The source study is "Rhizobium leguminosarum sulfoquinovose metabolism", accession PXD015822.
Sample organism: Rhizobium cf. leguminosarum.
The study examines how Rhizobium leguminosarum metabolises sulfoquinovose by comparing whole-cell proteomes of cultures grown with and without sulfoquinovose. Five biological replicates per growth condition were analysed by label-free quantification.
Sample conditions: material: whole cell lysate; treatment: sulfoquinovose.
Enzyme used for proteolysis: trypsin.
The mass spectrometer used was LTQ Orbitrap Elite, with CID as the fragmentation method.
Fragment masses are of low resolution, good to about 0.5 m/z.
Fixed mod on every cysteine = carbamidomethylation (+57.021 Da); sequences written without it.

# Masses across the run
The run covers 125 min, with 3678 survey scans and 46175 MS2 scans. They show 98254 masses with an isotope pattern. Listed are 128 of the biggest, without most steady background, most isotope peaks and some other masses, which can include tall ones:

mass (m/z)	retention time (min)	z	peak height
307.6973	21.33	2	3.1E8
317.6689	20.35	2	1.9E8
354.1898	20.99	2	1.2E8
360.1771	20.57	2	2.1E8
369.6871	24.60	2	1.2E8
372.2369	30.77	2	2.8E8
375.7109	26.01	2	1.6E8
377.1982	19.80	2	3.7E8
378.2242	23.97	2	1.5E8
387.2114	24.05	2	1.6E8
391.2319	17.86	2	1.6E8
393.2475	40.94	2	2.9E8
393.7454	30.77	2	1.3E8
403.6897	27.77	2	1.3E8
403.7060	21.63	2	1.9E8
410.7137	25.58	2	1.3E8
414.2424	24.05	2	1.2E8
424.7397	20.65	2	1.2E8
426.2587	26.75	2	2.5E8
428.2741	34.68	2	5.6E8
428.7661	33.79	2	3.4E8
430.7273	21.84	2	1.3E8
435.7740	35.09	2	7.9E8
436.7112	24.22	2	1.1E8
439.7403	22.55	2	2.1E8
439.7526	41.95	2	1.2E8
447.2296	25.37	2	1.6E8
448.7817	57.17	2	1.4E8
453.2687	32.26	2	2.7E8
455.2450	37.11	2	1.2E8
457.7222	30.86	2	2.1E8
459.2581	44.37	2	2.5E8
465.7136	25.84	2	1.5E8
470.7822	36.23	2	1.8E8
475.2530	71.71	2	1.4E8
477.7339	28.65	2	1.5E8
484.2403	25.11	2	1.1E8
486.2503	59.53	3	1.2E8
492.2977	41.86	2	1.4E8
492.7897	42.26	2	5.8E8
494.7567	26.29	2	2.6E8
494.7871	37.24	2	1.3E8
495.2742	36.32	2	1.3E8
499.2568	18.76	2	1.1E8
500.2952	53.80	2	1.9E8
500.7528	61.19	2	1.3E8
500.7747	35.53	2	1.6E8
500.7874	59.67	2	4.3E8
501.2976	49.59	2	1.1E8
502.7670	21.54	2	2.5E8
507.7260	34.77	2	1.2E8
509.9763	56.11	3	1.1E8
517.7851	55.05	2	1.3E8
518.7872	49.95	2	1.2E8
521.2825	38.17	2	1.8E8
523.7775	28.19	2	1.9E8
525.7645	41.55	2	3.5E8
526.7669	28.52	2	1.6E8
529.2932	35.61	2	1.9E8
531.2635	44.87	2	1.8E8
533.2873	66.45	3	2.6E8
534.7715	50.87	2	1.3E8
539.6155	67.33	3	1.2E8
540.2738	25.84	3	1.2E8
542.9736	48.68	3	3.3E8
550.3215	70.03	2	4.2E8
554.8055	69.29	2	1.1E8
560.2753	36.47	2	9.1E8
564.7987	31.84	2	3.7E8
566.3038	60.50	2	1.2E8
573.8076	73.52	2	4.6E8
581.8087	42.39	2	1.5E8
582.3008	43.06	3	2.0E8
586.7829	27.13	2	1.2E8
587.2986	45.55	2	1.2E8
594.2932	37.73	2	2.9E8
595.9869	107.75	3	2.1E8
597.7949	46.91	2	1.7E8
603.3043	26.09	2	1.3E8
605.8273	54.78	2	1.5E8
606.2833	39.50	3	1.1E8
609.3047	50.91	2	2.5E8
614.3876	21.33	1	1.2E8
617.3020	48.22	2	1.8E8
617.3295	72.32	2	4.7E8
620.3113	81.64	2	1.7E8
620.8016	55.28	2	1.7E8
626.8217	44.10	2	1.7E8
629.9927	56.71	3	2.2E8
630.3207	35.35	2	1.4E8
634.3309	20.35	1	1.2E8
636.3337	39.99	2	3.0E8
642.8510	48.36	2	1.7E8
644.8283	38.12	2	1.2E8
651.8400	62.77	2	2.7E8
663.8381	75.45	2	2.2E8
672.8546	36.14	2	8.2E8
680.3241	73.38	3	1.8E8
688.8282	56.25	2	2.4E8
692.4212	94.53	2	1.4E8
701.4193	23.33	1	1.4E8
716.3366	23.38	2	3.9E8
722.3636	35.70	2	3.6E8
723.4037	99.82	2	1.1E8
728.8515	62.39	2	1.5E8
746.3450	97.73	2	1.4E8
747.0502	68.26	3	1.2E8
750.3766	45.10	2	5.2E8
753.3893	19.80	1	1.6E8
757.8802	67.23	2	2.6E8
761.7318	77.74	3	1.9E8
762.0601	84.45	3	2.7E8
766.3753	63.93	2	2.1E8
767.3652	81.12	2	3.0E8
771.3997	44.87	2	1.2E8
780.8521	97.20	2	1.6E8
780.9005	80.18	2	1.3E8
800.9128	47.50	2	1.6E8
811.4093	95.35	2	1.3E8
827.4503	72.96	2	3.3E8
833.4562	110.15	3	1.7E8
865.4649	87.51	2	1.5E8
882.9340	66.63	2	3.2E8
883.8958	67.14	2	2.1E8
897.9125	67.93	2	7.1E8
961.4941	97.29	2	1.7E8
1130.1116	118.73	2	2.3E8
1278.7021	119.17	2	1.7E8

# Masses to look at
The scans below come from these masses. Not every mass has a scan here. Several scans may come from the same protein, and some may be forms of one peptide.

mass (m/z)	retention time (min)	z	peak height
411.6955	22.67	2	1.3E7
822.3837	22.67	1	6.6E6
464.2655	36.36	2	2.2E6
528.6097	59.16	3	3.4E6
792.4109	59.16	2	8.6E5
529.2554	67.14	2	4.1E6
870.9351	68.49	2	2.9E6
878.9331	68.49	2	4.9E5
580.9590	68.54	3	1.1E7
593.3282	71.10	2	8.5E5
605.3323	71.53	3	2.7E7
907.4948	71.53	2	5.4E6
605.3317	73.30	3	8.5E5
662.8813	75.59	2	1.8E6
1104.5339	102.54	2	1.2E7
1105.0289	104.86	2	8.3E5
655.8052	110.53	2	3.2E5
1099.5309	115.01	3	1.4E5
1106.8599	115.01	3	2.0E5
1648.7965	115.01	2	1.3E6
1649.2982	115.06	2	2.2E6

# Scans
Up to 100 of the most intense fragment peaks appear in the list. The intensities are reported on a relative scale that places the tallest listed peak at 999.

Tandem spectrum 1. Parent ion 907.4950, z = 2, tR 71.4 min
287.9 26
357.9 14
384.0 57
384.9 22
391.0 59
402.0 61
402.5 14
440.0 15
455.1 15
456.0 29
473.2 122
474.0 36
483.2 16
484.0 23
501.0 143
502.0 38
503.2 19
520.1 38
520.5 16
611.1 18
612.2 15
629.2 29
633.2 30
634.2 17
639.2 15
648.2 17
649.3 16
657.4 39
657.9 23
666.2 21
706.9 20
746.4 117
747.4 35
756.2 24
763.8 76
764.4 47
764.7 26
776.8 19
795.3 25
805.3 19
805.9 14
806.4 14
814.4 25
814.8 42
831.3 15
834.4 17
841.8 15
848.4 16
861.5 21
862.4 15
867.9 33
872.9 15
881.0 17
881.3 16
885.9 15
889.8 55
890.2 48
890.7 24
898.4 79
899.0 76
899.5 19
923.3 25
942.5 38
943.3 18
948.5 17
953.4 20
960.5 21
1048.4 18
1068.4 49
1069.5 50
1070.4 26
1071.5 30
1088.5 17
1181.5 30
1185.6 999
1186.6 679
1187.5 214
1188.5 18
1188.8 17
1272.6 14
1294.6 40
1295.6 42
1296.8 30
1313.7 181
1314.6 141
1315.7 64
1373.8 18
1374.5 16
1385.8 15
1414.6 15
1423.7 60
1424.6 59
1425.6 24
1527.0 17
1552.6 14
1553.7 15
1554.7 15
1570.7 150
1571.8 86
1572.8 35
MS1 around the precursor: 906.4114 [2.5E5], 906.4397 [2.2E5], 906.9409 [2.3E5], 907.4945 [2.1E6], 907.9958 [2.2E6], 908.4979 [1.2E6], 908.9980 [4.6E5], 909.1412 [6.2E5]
Identified fragments:
mz,ion
391.0,y(3)
520.1,y(4)
633.2,y(5)
746.4,y(6)
861.5,y(7)
960.5,y(8)
1185.6,y(10)
1313.7,y(11)
657.4,y(11)++
706.9,y(12)++
763.8,y(13)++
814.4,y(14)++
287.9,b(2)
402.0,b(3)
501.0,b(4)
629.2,b(5)
953.4,b(8)
1068.4,b(9)
1181.5,b(10)
1294.6,b(11)
1423.7,b(12)
1570.7,b(13)
942.5,y(8)-H2O
1071.5,y(9)-NH3
1295.6,y(11)-H2O
384.0,b(3)-H2O
473.2,a(4)
898.4,precursor-H2O++
502.0,b(4) iso1
747.4,y(6) iso1
862.4,y(7) iso1
943.3,y(8)-H2O iso1
1186.6,y(10) iso1
1296.8,y(11)-H2O iso1
1314.6,y(11) iso1
1424.6,b(12) iso1
1571.8,b(13) iso1
Assignment: WTNVKPQVDLIEFPK
Match probability: 0.99
Other candidates: none in contention
Protein: Adenosylhomocysteinase (ahcY, B5ZV80, Rhizobium leguminosarum)

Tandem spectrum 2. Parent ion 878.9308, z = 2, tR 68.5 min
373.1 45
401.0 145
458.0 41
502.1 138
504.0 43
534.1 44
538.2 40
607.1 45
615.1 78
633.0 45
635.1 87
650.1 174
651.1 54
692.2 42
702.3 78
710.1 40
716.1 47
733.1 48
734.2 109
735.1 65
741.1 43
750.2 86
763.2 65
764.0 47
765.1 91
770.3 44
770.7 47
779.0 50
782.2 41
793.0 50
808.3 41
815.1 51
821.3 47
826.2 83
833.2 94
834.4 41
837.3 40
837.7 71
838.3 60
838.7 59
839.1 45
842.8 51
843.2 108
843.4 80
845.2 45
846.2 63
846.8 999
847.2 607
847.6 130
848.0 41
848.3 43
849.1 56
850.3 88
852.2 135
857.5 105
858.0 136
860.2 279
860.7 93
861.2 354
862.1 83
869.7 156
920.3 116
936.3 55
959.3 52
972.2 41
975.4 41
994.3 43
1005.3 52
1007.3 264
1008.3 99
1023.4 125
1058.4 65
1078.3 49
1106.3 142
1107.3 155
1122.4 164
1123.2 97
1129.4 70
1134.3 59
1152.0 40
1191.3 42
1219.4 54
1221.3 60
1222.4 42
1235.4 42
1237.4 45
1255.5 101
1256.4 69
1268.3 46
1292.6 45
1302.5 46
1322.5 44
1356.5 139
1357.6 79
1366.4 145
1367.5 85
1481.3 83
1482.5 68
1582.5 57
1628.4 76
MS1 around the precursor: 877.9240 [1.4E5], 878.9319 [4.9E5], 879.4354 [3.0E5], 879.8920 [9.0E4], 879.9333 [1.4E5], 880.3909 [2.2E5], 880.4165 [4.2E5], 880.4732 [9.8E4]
Identified fragments:
mz,ion
401.0,y(3)
502.1,y(4)
615.1,y(5)
702.3,y(6)
936.3,y(8)
1023.4,y(9)
1122.4,y(10)
1235.4,y(11)
1366.4,y(12)
635.1,b(5)
734.2,b(6)
821.3,b(7)
1255.5,b(11)
1356.5,b(12)
1582.5,b(14)
1005.3,y(9)-H2O
373.1,b(3)-H2O
504.0,b(4)-H2O
716.1,b(6)-H2O
1237.4,b(11)-H2O
607.1,a(5)
869.7,precursor-H2O++
735.1,b(6) iso1
1123.2,y(10) iso1
1256.4,b(11) iso1
1357.6,b(12) iso1
1367.5,y(12) iso1
Assignment: KFDMIVSSM[Oxidation]SITPER
Match probability: 0.75
Other candidates: KFDM[Oxidation]IVSSMSITPER (confidence 0.25)
The doubt is over which residue is modified.
Protein: Amino acid ABC transporter (B5P46_20830, A0A4V1P1K4, Rhizobium leguminosarum)

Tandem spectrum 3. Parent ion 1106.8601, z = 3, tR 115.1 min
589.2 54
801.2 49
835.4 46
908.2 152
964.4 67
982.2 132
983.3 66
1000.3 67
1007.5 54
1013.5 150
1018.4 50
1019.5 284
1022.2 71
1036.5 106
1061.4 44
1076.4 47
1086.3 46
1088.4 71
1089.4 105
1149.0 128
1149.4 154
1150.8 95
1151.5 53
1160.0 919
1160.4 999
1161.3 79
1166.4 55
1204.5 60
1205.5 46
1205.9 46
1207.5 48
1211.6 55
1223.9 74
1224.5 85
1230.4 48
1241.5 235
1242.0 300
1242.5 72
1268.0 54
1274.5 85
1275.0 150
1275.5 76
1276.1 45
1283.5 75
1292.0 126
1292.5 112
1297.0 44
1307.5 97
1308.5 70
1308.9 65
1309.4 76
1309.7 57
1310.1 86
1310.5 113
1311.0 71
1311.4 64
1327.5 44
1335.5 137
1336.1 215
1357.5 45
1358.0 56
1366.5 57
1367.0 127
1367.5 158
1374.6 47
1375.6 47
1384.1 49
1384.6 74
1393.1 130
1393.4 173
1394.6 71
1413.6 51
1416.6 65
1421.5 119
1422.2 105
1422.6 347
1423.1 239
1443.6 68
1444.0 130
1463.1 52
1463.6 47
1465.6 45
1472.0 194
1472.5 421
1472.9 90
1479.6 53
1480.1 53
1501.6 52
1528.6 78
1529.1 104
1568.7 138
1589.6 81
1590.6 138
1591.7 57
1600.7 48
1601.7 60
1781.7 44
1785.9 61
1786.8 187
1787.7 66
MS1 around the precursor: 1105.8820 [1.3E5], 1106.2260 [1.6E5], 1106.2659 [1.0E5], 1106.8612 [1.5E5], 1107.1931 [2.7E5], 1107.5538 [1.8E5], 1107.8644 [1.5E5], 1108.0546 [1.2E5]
Identified fragments:
mz,ion
1036.5,y(9)
1149.4,y(10)
1307.5,y(12)
1465.6,y(14)
1160.4,y(21)++
1242.0,y(22)++
1292.0,y(23)++
1336.1,y(24)++
1393.4,y(25)++
1444.0,y(26)++
1472.5,y(27)++
1529.1,y(28)++
1422.6,b(26)++
1019.5,y(9)-NH3
1308.5,y(12) iso1
Assignment: YVIGTDSTYPPFEFVDASGTIQGFDIDITK with a sodium ion in place of a proton (+21.982 Da); the site is not settled
Match probability: 0.90
Other candidates: none in contention
Protein: Amino acid ABC transporter (B5P46_20830, A0A4V1P1K4, Rhizobium leguminosarum)

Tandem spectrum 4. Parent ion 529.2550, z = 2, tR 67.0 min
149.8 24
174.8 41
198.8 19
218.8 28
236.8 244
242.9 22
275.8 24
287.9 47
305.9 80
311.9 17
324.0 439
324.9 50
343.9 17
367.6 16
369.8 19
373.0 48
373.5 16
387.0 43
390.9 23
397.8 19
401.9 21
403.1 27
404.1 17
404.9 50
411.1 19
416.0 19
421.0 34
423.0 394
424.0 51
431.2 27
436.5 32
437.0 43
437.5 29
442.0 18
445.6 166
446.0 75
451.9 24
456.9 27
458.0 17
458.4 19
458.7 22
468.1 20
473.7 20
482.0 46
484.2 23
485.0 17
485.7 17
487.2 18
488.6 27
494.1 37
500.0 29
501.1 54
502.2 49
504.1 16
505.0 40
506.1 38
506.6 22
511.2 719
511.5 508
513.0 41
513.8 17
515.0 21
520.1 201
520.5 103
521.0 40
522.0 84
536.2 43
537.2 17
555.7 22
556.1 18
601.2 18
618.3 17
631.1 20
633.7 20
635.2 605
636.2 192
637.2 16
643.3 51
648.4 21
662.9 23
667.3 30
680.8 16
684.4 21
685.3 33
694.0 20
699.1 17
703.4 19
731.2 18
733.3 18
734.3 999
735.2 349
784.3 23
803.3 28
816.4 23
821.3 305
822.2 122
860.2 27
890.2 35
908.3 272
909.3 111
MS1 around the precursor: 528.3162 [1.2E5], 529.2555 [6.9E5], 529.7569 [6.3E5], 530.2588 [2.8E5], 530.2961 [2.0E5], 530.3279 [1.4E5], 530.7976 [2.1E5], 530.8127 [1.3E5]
Identified fragments:
mz,ion
236.8,y(2)
324.0,y(3)
423.0,y(4)
536.2,y(5)
667.3,y(6)
522.0,b(4)
635.2,b(5)
734.3,b(6)
821.3,b(7)
908.3,b(8)
373.0,b(3)-H2O
505.0,b(4)-NH3
803.3,b(7)-H2O
890.2,b(8)-H2O
445.6,b(8)-H2O++
494.1,a(4)
520.1,precursor-H2O++
424.0,y(4) iso1
537.2,y(5) iso1
636.2,b(5) iso1
735.2,b(6) iso1
822.2,b(7) iso1
909.3,b(8) iso1
Assignment: KFDMIVSSM
Match probability: 0.99
Other candidates: none in contention
Protein: Amino acid ABC transporter (B5P46_20830, A0A4V1P1K4, Rhizobium leguminosarum)

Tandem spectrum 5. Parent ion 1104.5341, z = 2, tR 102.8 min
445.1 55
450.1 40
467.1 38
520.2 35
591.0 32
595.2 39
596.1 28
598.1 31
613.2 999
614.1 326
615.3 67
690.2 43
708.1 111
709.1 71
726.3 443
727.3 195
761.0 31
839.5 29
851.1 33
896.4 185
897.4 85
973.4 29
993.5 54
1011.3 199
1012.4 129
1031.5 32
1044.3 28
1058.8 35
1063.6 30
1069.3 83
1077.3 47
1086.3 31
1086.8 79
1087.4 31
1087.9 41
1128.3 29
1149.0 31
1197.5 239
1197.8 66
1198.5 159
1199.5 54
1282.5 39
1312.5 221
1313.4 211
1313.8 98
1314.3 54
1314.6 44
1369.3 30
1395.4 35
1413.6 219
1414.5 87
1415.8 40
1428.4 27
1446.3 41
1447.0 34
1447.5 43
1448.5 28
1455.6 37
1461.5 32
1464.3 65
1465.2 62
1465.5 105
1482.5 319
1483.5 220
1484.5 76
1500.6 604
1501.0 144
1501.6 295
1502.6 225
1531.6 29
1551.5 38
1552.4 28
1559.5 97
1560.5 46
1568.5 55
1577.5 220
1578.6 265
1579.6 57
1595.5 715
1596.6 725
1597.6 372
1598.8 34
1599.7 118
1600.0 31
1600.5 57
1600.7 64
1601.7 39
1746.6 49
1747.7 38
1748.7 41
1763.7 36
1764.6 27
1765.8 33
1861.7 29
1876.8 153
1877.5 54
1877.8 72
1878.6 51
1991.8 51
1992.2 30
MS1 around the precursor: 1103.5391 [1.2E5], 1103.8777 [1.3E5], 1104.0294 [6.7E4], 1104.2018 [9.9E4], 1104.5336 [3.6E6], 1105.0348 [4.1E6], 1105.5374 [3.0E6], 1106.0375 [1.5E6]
Identified fragments:
mz,ion
445.1,y(4)
613.2,y(6)
726.3,y(7)
839.5,y(8)
896.4,y(9)
1197.5,y(11)
1312.5,y(12)
1413.6,y(13)
1500.6,y(14)
1599.7,y(15)
1069.3,y(19)++
708.1,b(6)
1011.3,b(9)
1369.3,b(12)
1482.5,b(13)
1595.5,b(14)
1763.7,b(16)
1876.8,b(17)
595.2,y(6)-H2O
993.5,y(10)-H2O
591.0,b(5)-H2O
690.2,b(6)-H2O
1577.5,b(14)-H2O
1578.6,b(14)-NH3
614.1,y(6) iso1
727.3,y(7) iso1
897.4,y(9) iso1
1012.4,b(9) iso1
1313.4,y(12) iso1
1414.5,y(13) iso1
1483.5,b(13) iso1
1579.6,b(14)-NH3 iso1
1596.6,b(14) iso1
1764.6,b(16) iso1
Assignment: AECTFVSTDWDGIIPALNAK
Match probability: 0.99
Other candidates: none in contention
Protein: Amino acid ABC transporter (B5P46_20830, A0A4V1P1K4, Rhizobium leguminosarum)

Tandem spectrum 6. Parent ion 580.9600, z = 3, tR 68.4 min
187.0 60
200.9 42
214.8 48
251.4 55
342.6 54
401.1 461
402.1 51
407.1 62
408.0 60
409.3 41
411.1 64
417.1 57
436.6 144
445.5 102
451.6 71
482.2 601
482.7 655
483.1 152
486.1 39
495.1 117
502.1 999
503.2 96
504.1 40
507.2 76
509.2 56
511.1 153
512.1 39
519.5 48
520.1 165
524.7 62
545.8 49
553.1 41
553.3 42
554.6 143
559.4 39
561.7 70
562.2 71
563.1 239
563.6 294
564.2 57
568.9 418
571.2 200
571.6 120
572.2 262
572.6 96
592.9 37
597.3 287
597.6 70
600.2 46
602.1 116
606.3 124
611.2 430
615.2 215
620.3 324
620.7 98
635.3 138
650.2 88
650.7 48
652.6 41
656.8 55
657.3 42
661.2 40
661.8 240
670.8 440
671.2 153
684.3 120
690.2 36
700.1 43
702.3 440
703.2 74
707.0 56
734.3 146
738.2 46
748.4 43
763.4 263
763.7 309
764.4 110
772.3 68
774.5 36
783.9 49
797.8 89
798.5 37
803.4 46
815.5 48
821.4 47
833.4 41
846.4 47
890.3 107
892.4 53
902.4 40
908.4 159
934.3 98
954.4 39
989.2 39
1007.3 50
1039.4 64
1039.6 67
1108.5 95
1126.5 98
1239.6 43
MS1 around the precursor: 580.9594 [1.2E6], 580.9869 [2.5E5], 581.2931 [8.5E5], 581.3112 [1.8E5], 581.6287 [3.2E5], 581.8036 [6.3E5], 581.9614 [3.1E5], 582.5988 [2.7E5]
Against scan 4, the neutral mass is about 683.36 Da heavier. Recurring here: that scan's b(5), b(6), b(7) and b(8). Moved by the same mass: scan 4's y(3) to 1007.3 (y(9) here).
Identified fragments:
mz,ion
401.1,y(3)
502.1,y(4)
615.2,y(5)
702.3,y(6)
833.4,y(7)
417.1,y(7)++
1007.3,y(9)
635.3,b(5)
734.3,b(6)
821.4,b(7)
908.4,b(8)
1039.4,b(9)
520.1,b(9)++
1126.5,b(10)
563.6,b(10)++
1239.6,b(11)
620.3,b(11)++
670.8,b(12)++
783.9,b(14)++
597.3,y(5)-H2O
684.3,y(6)-H2O
495.1,y(9)-H2O++
797.8,y(14)-H2O++
803.4,b(7)-H2O
1108.5,b(10)-H2O
611.2,b(11)-H2O++
661.8,b(12)-H2O++
503.2,y(4) iso1
703.2,y(6) iso1
Assignment: KFDMIVSSMSITPER
Match probability: 0.99
Other candidates: none in contention
Protein: Amino acid ABC transporter (B5P46_20830, A0A4V1P1K4, Rhizobium leguminosarum)

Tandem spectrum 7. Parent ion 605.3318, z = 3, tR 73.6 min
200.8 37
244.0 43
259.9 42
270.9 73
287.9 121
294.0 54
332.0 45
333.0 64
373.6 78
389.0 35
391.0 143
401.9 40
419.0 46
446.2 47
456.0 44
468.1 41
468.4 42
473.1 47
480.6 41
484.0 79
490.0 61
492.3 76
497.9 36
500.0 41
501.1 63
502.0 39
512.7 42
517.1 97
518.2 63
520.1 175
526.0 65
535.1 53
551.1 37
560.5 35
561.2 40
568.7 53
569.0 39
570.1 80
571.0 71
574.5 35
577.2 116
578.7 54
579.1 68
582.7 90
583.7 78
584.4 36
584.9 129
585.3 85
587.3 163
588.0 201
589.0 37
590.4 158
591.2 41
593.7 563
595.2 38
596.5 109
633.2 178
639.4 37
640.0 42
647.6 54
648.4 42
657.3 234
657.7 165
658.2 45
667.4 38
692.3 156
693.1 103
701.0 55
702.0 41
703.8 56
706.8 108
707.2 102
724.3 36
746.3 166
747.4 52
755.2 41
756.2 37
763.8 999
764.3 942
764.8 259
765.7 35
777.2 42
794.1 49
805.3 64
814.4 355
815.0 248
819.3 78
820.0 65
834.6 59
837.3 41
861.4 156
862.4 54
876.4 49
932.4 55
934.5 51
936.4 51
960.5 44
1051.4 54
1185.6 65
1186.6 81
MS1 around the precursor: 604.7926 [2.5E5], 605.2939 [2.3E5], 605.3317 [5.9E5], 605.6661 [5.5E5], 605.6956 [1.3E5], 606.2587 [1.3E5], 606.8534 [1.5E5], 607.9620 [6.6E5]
Same neutral mass as scan 1, in a different charge state, but 2 min later. Recurring here: scan 1's y(6), y(7), y(8), y(10), y(11)++, y(12)++, y(13)++ and y(14)++.
Identified fragments:
mz,ion
244.0,y(2)
391.0,y(3)
520.1,y(4)
633.2,y(5)
746.3,y(6)
861.4,y(7)
960.5,y(8)
1185.6,y(10)
593.7,y(10)++
657.3,y(11)++
706.8,y(12)++
763.8,y(13)++
814.4,y(14)++
287.9,b(2)
501.1,b(4)
582.7,b(10)-NH3++ or b(10)-H2O++
747.4,y(6) iso1
862.4,y(7) iso1
Assignment: WTNVKPQVDLIEFPK
Match probability: 0.99
Other candidates: none in contention
Protein: Adenosylhomocysteinase (ahcY, B5ZV80, Rhizobium leguminosarum)

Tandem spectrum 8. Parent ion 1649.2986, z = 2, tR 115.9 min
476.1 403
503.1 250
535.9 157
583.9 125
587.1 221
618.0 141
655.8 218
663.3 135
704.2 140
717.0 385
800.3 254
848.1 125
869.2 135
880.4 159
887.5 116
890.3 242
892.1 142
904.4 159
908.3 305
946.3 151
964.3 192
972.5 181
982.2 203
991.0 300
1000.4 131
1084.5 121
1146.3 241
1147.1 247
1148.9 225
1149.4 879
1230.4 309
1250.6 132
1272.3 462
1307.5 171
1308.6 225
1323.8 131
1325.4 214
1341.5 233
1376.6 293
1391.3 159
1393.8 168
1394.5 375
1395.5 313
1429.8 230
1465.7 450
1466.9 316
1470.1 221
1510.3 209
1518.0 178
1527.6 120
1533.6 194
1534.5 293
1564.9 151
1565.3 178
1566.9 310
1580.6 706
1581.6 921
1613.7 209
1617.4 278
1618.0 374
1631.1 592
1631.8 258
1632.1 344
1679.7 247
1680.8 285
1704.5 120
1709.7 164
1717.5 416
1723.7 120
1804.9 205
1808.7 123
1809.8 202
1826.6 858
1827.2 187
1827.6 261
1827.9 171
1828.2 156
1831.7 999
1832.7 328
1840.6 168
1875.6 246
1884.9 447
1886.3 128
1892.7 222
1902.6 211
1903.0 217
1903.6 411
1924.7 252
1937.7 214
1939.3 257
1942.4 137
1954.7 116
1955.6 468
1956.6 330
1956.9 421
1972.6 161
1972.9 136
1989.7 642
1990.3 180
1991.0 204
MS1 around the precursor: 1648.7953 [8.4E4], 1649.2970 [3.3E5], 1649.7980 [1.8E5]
Identified fragments:
mz,ion
476.1,y(4)
704.2,y(6)
908.3,y(8)
1149.4,y(10)
1250.6,y(11)
1307.5,y(12)
1394.5,y(13)
1465.7,y(14)
1580.6,y(15)
1679.7,y(16)
1826.6,y(17)
1955.6,y(18)
1148.9,y(21)++
1230.4,y(22)++
1000.4,b(9)
1341.5,b(12)
1831.7,b(16)
1989.7,b(18)
890.3,y(8)-H2O
1808.7,y(17)-H2O
982.2,b(9)-H2O
1395.5,y(13) iso1
1680.8,y(16) iso1
1832.7,b(16) iso1
1956.6,y(18) iso1
Assignment: YVIGTDSTYPPFEFVDASGTIQGFDIDITK with an M+1 precursor
Match probability: 0.99
Other candidates: none in contention
Protein: Amino acid ABC transporter (B5P46_20830, A0A4V1P1K4, Rhizobium leguminosarum)

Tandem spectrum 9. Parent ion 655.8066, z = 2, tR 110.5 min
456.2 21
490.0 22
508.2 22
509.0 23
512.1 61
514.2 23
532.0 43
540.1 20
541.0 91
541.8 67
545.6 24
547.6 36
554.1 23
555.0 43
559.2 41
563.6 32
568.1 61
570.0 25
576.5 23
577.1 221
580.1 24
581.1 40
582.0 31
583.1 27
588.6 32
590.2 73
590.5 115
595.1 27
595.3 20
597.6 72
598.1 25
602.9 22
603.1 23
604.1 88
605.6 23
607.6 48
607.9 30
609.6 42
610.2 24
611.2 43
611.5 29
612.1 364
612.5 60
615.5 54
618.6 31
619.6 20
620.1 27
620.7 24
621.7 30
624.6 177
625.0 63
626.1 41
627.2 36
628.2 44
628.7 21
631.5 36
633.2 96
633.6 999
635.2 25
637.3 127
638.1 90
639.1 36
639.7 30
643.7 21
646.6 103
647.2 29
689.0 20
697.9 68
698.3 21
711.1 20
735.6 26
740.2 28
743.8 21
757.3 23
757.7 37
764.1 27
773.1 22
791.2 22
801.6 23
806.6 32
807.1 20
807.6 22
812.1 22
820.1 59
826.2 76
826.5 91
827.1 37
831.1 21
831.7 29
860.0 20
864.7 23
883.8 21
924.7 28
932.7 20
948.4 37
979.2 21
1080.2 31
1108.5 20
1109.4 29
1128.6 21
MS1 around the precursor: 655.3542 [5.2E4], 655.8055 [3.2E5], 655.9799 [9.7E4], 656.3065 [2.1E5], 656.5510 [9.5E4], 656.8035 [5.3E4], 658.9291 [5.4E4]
Identified fragments: none
Assignment: no peptide assigned

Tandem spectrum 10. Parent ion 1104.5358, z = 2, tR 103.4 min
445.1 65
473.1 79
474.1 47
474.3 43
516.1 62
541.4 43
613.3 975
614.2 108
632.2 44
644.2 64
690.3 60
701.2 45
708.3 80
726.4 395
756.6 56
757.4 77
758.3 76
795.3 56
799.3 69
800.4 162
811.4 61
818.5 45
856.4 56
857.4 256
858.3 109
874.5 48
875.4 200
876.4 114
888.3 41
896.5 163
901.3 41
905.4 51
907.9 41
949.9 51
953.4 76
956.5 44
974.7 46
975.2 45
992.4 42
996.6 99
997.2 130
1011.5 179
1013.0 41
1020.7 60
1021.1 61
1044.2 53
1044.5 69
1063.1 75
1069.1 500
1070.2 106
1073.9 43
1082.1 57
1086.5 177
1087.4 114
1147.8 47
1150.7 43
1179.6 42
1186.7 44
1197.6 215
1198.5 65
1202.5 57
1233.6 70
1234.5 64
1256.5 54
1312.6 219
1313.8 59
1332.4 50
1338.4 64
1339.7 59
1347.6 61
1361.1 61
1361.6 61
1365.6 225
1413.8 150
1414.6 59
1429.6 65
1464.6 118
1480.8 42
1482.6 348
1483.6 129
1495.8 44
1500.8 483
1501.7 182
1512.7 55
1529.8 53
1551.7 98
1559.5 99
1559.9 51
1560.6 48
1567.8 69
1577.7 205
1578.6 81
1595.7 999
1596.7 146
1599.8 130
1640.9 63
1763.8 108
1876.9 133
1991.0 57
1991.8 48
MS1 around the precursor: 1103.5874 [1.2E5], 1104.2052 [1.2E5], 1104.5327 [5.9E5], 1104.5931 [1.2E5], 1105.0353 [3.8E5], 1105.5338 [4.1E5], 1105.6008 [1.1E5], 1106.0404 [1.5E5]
Same precursor as scan 5. Shared peaks include scan 5's b(16), b(17), y(6), y(7), y(13), y(14), y(15) and y(19)++.
Identified fragments:
mz,ion
613.3,y(6)
726.4,y(7)
1413.8,y(13)
1500.8,y(14)
1599.8,y(15)
800.4,y(15)++
1069.1,y(19)++
708.3,b(6)
795.3,b(7)
1482.6,b(13)
1595.7,b(14)
1763.8,b(16)
1876.9,b(17)
690.3,b(6)-H2O
1464.6,b(13)-H2O
1577.7,b(14)-H2O
896.5,b(8) or y(9)
1011.5,y(10) or b(9)
1197.6,y(11) or b(10)
1312.6,y(12) or b(11)
614.2,y(6) iso1
1483.6,b(13) iso1
1501.7,y(14) iso1
1578.6,b(14)-H2O iso1
1596.7,b(14) iso1
Assignment: AECTFVSTDWDGIIPALNAK
Match probability: 0.99
Other candidates: none in contention
Protein: Amino acid ABC transporter (B5P46_20830, A0A4V1P1K4, Rhizobium leguminosarum)

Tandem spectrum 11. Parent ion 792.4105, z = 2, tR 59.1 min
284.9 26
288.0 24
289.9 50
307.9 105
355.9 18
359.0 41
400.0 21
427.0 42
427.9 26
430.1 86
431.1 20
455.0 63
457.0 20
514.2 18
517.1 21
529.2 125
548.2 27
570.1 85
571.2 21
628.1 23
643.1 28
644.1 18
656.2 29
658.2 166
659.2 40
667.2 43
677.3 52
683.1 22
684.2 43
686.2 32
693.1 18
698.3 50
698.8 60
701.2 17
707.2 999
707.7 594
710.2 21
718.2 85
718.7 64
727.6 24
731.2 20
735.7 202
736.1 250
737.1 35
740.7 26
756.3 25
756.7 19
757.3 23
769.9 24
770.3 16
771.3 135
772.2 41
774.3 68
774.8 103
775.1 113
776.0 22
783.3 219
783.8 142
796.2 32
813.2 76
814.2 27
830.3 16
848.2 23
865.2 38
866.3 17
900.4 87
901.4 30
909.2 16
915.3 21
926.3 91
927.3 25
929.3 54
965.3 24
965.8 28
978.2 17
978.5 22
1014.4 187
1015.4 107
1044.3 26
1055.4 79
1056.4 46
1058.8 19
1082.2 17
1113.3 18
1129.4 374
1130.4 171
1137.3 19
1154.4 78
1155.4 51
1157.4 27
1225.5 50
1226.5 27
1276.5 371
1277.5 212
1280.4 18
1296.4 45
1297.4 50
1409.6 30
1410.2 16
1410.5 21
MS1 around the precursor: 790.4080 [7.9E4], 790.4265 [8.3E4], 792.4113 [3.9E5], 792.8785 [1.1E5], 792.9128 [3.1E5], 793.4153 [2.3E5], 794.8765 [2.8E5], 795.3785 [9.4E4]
Identified fragments:
mz,ion
288.0,y(2)
359.0,y(3)
430.1,y(4)
529.2,y(5)
658.2,y(6)
771.3,y(7)
900.4,y(8)
1014.4,y(9)
1129.4,y(10)
1276.5,y(11)
707.2,y(12)++
736.1,y(13)++
307.9,b(3)
455.0,b(4)
570.1,b(5)
684.2,b(6)
813.2,b(7)
926.3,b(8)
1055.4,b(9)
1154.4,b(10)
1225.5,b(11)
1296.4,b(12)
1409.6,b(13)
289.9,b(3)-H2O
667.2,b(6)-NH3
796.2,b(7)-NH3
909.2,b(8)-NH3
1137.3,b(10)-NH3
427.0,a(4)
656.2,a(6)
783.3,precursor-H2O++
431.1,y(4) iso1
571.2,b(5) iso1
659.2,y(6) iso1
772.2,y(7) iso1
814.2,b(7) iso1
901.4,y(8) iso1
927.3,b(8) iso1
1015.4,y(9) iso1
1056.4,b(9) iso1
1130.4,y(10) iso1
1155.4,b(10) iso1
1226.5,b(11) iso1
1277.5,y(11) iso1
Assignment: IGHFDNEIEVAALR
Match probability: 0.99
Other candidates: none in contention
Protein: Adenosylhomocysteinase (ahcY, B5ZV80, Rhizobium leguminosarum)

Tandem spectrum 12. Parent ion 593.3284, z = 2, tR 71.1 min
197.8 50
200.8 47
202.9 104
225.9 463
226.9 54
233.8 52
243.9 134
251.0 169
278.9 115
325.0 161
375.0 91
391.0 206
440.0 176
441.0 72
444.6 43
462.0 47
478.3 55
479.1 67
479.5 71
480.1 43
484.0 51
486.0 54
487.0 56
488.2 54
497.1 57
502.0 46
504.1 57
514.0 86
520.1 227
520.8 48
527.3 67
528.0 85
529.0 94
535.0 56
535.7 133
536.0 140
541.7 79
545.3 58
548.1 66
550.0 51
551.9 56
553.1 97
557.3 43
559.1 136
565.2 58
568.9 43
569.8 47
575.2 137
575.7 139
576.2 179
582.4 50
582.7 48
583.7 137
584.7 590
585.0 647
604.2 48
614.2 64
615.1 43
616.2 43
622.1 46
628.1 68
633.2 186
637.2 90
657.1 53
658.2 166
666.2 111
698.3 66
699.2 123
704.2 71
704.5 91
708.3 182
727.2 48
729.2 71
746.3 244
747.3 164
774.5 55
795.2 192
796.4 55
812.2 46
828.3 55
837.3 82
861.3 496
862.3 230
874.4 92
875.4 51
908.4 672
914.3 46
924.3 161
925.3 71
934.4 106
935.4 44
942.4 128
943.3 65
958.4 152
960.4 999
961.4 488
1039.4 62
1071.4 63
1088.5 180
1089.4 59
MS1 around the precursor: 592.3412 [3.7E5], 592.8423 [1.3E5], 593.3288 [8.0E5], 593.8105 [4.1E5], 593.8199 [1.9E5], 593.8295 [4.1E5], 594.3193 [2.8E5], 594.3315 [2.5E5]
Against scan 7, this peptide measures about 628.33 Da lighter. Recurring here: scan 7's y(2), y(3), y(4), y(5), y(6), y(7) and y(8).
Identified fragments:
mz,ion
243.9,y(2)
391.0,y(3)
520.1,y(4)
633.2,y(5)
746.3,y(6)
861.3,y(7)
960.4,y(8)
1088.5,y(9)
225.9,b(2)
325.0,b(3)
440.0,b(4)
553.1,b(5)
666.2,b(6)
795.2,b(7)
942.4,b(8)
1039.4,b(9)
1071.4,y(9)-NH3
924.3,b(8)-H2O
585.0,precursor-NH3++
441.0,b(4) iso1
796.4,b(7) iso1
862.3,y(7) iso1
961.4,y(8) iso1
1089.4,y(9) iso1
Assignment: PQVDLIEFPK
Match probability: 0.99
Other candidates: none in contention
Protein: Adenosylhomocysteinase (ahcY, B5ZV80, Rhizobium leguminosarum)

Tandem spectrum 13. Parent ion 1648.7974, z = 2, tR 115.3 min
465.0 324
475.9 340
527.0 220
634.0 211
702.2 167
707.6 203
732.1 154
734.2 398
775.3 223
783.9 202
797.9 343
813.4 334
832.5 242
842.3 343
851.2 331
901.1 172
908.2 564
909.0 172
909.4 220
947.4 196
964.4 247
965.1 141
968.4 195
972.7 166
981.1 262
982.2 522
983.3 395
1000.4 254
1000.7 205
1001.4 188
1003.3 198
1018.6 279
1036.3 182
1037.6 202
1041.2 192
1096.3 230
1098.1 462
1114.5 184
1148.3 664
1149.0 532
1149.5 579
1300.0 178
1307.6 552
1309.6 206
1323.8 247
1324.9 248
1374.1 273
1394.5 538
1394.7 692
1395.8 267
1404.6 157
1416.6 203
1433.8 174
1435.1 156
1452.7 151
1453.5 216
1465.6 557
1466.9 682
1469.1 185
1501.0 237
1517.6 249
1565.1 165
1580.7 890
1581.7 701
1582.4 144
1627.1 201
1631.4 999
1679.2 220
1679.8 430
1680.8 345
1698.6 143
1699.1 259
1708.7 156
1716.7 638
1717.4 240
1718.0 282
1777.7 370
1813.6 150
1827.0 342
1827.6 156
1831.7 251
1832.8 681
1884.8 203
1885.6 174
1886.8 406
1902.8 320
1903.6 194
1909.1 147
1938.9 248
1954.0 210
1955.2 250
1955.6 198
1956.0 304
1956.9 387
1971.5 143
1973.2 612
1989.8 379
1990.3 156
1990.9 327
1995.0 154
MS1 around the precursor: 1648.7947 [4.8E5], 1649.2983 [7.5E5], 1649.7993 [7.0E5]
Compared with scan 3, this peptide measures about 21.98 Da lighter. The peaks in common include scan 3's y(12) and y(14). Shifted by that mass, divided by the ion's charge: that scan's y(21)++ to 1149.0, y(28)++ to 1517.6.
Identified fragments:
mz,ion
851.2,y(7)
1307.6,y(12)
1394.7,y(13)
1465.6,y(14)
1580.7,y(15)
1679.8,y(16)
1827.0,y(17)
1149.0,y(21)++
1517.6,y(28)++
1000.4,b(9)
1716.7,b(15)
1831.7,b(16)
1902.8,b(17)
1989.8,b(18)
1938.9,y(18)-NH3
1884.8,b(17)-H2O
1395.8,y(13) iso1
1581.7,y(15) iso1
1680.8,y(16) iso1
1885.6,b(17)-H2O iso1
1903.6,b(17) iso1
Assignment: YVIGTDSTYPPFEFVDASGTIQGFDIDITK
Match probability: 0.99
Other candidates: none in contention
Protein: Amino acid ABC transporter (B5P46_20830, A0A4V1P1K4, Rhizobium leguminosarum)

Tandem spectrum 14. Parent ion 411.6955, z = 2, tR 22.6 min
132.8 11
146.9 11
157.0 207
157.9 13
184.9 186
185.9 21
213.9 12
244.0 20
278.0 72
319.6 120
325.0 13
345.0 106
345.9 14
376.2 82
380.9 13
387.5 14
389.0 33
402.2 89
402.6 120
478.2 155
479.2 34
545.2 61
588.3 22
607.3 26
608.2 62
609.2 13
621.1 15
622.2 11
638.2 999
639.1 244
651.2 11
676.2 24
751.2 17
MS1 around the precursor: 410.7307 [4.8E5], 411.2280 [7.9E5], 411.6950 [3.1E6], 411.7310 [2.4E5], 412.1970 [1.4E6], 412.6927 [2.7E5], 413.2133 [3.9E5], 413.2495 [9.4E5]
Identified fragments:
mz,ion
278.0,y(2)
478.2,y(4)
638.2,y(5)
319.6,y(5)++
376.2,y(6)++
184.9,b(2)
345.0,b(3)
545.2,b(5)
676.2,b(6)
389.0,y(3)-H2O
157.0,a(2)
402.6,precursor-H2O++
479.2,y(4) iso1
639.1,y(5) iso1
Assignment: ALCAEMK
Match probability: 0.99
Other candidates: none in contention
Protein: Amino acid ABC transporter (B5P46_20830, A0A4V1P1K4, Rhizobium leguminosarum)

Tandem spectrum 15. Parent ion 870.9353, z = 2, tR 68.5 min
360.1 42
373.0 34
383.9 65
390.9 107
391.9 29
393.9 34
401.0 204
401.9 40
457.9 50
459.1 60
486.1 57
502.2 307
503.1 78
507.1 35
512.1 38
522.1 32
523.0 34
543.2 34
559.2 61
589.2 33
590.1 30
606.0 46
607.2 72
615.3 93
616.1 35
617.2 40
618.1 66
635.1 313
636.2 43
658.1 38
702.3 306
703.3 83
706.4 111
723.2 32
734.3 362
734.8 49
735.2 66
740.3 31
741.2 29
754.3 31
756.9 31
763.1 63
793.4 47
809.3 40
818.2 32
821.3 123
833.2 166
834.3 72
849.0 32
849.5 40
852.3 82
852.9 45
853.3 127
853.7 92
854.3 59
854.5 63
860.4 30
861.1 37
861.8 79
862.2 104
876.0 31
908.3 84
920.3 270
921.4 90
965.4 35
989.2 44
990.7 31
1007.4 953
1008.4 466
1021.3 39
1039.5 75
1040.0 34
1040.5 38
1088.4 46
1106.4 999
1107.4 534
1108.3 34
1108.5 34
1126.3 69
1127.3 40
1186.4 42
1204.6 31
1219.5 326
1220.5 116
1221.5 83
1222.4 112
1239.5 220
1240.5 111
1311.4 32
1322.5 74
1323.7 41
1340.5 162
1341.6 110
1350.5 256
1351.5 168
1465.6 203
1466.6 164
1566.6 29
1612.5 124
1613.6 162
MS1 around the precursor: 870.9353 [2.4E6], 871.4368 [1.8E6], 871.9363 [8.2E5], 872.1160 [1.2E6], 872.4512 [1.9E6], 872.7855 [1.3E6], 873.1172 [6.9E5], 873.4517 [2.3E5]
The same neutral mass as scan 6, in a different charge state and at about the same time. Shared peaks include that scan's b(10), b(11), y(3), y(4), y(5), y(6), y(7) and y(9).
Identified fragments:
mz,ion
401.0,y(3)
502.2,y(4)
615.3,y(5)
702.3,y(6)
833.2,y(7)
920.3,y(8)
1007.4,y(9)
1106.4,y(10)
1219.5,y(11)
1350.5,y(12)
1465.6,y(13)
1612.5,y(14)
390.9,b(3)
522.1,b(4)
635.1,b(5)
734.3,b(6)
821.3,b(7)
908.3,b(8)
1039.5,b(9)
1126.3,b(10)
1239.5,b(11)
1340.5,b(12)
1566.6,b(14)
1088.4,y(10)-H2O
373.0,b(3)-H2O
617.2,b(5)-H2O
618.1,b(5)-NH3
1021.3,b(9)-H2O
1222.4,b(11)-NH3
1322.5,b(12)-H2O
607.2,a(5)
706.4,a(6)
861.8,precursor-H2O++
391.9,b(3) iso1
401.9,y(3) iso1
503.1,y(4) iso1
616.1,y(5) iso1
636.2,b(5) iso1
703.3,y(6) iso1
834.3,y(7) iso1
921.4,y(8) iso1
1008.4,y(9) iso1
1107.4,y(10) iso1
1127.3,b(10) iso1
1220.5,y(11) iso1
1240.5,b(11) iso1
1341.6,b(12) iso1
1351.5,y(12) iso1
1466.6,y(13) iso1
Assignment: KFDMIVSSMSITPER
Match probability: 0.99
Other candidates: none in contention
Protein: Amino acid ABC transporter (B5P46_20830, A0A4V1P1K4, Rhizobium leguminosarum)

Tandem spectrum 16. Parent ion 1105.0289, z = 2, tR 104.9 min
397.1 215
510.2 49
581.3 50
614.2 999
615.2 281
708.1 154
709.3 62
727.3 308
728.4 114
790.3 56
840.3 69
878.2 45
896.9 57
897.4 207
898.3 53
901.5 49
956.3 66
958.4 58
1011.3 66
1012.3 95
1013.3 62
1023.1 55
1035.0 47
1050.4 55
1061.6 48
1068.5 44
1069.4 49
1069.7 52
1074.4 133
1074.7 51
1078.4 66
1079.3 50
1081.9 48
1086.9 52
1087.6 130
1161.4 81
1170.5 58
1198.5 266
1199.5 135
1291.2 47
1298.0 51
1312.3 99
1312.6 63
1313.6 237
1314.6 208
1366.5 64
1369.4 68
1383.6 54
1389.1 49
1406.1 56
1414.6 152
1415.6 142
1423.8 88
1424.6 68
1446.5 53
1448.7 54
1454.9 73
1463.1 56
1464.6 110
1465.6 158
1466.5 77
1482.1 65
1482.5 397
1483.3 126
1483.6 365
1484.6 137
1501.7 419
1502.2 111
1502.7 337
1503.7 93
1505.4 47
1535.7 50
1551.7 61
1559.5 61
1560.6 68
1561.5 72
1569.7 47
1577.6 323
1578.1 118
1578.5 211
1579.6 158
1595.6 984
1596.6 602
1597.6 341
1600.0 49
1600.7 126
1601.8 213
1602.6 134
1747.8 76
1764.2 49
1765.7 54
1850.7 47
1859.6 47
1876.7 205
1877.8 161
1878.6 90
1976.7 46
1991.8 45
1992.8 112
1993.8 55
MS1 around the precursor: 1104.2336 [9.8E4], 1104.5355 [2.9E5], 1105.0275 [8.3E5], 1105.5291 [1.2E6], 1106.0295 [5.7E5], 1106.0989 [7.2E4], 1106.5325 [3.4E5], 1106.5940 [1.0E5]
Relative to scan 10, this peptide measures about 0.99 Da heavier. The peaks in common include scan 10's b(13), b(14), b(17) and y(19)++.
Identified fragments:
mz,ion
614.2,y(6)
727.3,y(7)
840.3,y(8)
897.4,y(9)
1012.3,y(10)
1198.5,y(11)
1313.6,y(12)
1414.6,y(13)
1501.7,y(14)
1600.7,y(15)
1747.8,y(16)
1069.4,y(19)++
1011.3,b(9)
1312.3,b(11)
1369.4,b(12)
1482.5,b(13)
1595.6,b(14)
1876.7,b(17)
1991.8,b(18)
878.2,b(8)-H2O
1464.6,b(13)-H2O
1577.6,b(14)-H2O
581.3,a(5)
708.1,b(6) or y(13)++
615.2,y(6) iso1
728.4,y(7) iso1
898.3,y(9) iso1
1013.3,y(10) iso1
1199.5,y(11) iso1
1314.6,y(12) iso1
1415.6,y(13) iso1
1596.6,b(14) iso1
1877.8,b(17) iso1
Assignment: AECTFVSTDWDGIIPALN[Deamidated]AK
Match probability: 0.90
Other candidates: none in contention
Protein: Amino acid ABC transporter (B5P46_20830, A0A4V1P1K4, Rhizobium leguminosarum)

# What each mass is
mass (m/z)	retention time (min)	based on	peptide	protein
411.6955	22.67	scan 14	ALCAEMK	Amino acid ABC transporter (A0A4V1P1K4)
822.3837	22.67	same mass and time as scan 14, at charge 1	ALCAEMK	Amino acid ABC transporter (A0A4V1P1K4)
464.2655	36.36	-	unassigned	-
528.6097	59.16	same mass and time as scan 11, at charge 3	IGHFDNEIEVAALR	ahcY
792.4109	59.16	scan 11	IGHFDNEIEVAALR	ahcY
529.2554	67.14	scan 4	KFDMIVSSM	Amino acid ABC transporter (A0A4V1P1K4)
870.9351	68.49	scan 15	KFDMIVSSMSITPER	Amino acid ABC transporter (A0A4V1P1K4)
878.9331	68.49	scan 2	KFDMIVSSM[Oxidation]SITPER (site uncertain)	Amino acid ABC transporter (A0A4V1P1K4)
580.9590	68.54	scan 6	KFDMIVSSMSITPER	Amino acid ABC transporter (A0A4V1P1K4)
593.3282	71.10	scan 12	PQVDLIEFPK	ahcY
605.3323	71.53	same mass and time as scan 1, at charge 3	WTNVKPQVDLIEFPK	ahcY
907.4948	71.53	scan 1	WTNVKPQVDLIEFPK	ahcY
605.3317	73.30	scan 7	WTNVKPQVDLIEFPK	ahcY
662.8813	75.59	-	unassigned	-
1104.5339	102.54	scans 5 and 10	AECTFVSTDWDGIIPALNAK	Amino acid ABC transporter (A0A4V1P1K4)
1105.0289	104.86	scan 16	AECTFVSTDWDGIIPALN[Deamidated]AK	Amino acid ABC transporter (A0A4V1P1K4)
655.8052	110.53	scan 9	unassigned	-
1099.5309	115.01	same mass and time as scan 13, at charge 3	YVIGTDSTYPPFEFVDASGTIQGFDIDITK	Amino acid ABC transporter (A0A4V1P1K4)
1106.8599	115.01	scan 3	YVIGTDSTYPPFEFVDASGTIQGFDIDITK and a sodium ion in place of a proton (+21.982 Da), position not fixed by the fragments	Amino acid ABC transporter (A0A4V1P1K4)
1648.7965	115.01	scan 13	YVIGTDSTYPPFEFVDASGTIQGFDIDITK	Amino acid ABC transporter (A0A4V1P1K4)
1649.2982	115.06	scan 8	YVIGTDSTYPPFEFVDASGTIQGFDIDITK with an M+1 precursor	Amino acid ABC transporter (A0A4V1P1K4)

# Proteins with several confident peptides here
- Scans 1, 7, 11 and 12: 3 peptides of Adenosylhomocysteinase (ahcY, B5ZV80, Rhizobium leguminosarum). These scans cover residues 335-348 and 352-366 of its 466 residues.
- Scans 2, 3, 4, 5, 6, 8, 10, 13, 14, 15 and 16: 5 peptides of Amino acid ABC transporter (B5P46_20830, A0A4V1P1K4, Rhizobium leguminosarum). These scans cover residues 30-101 of its 257 residues.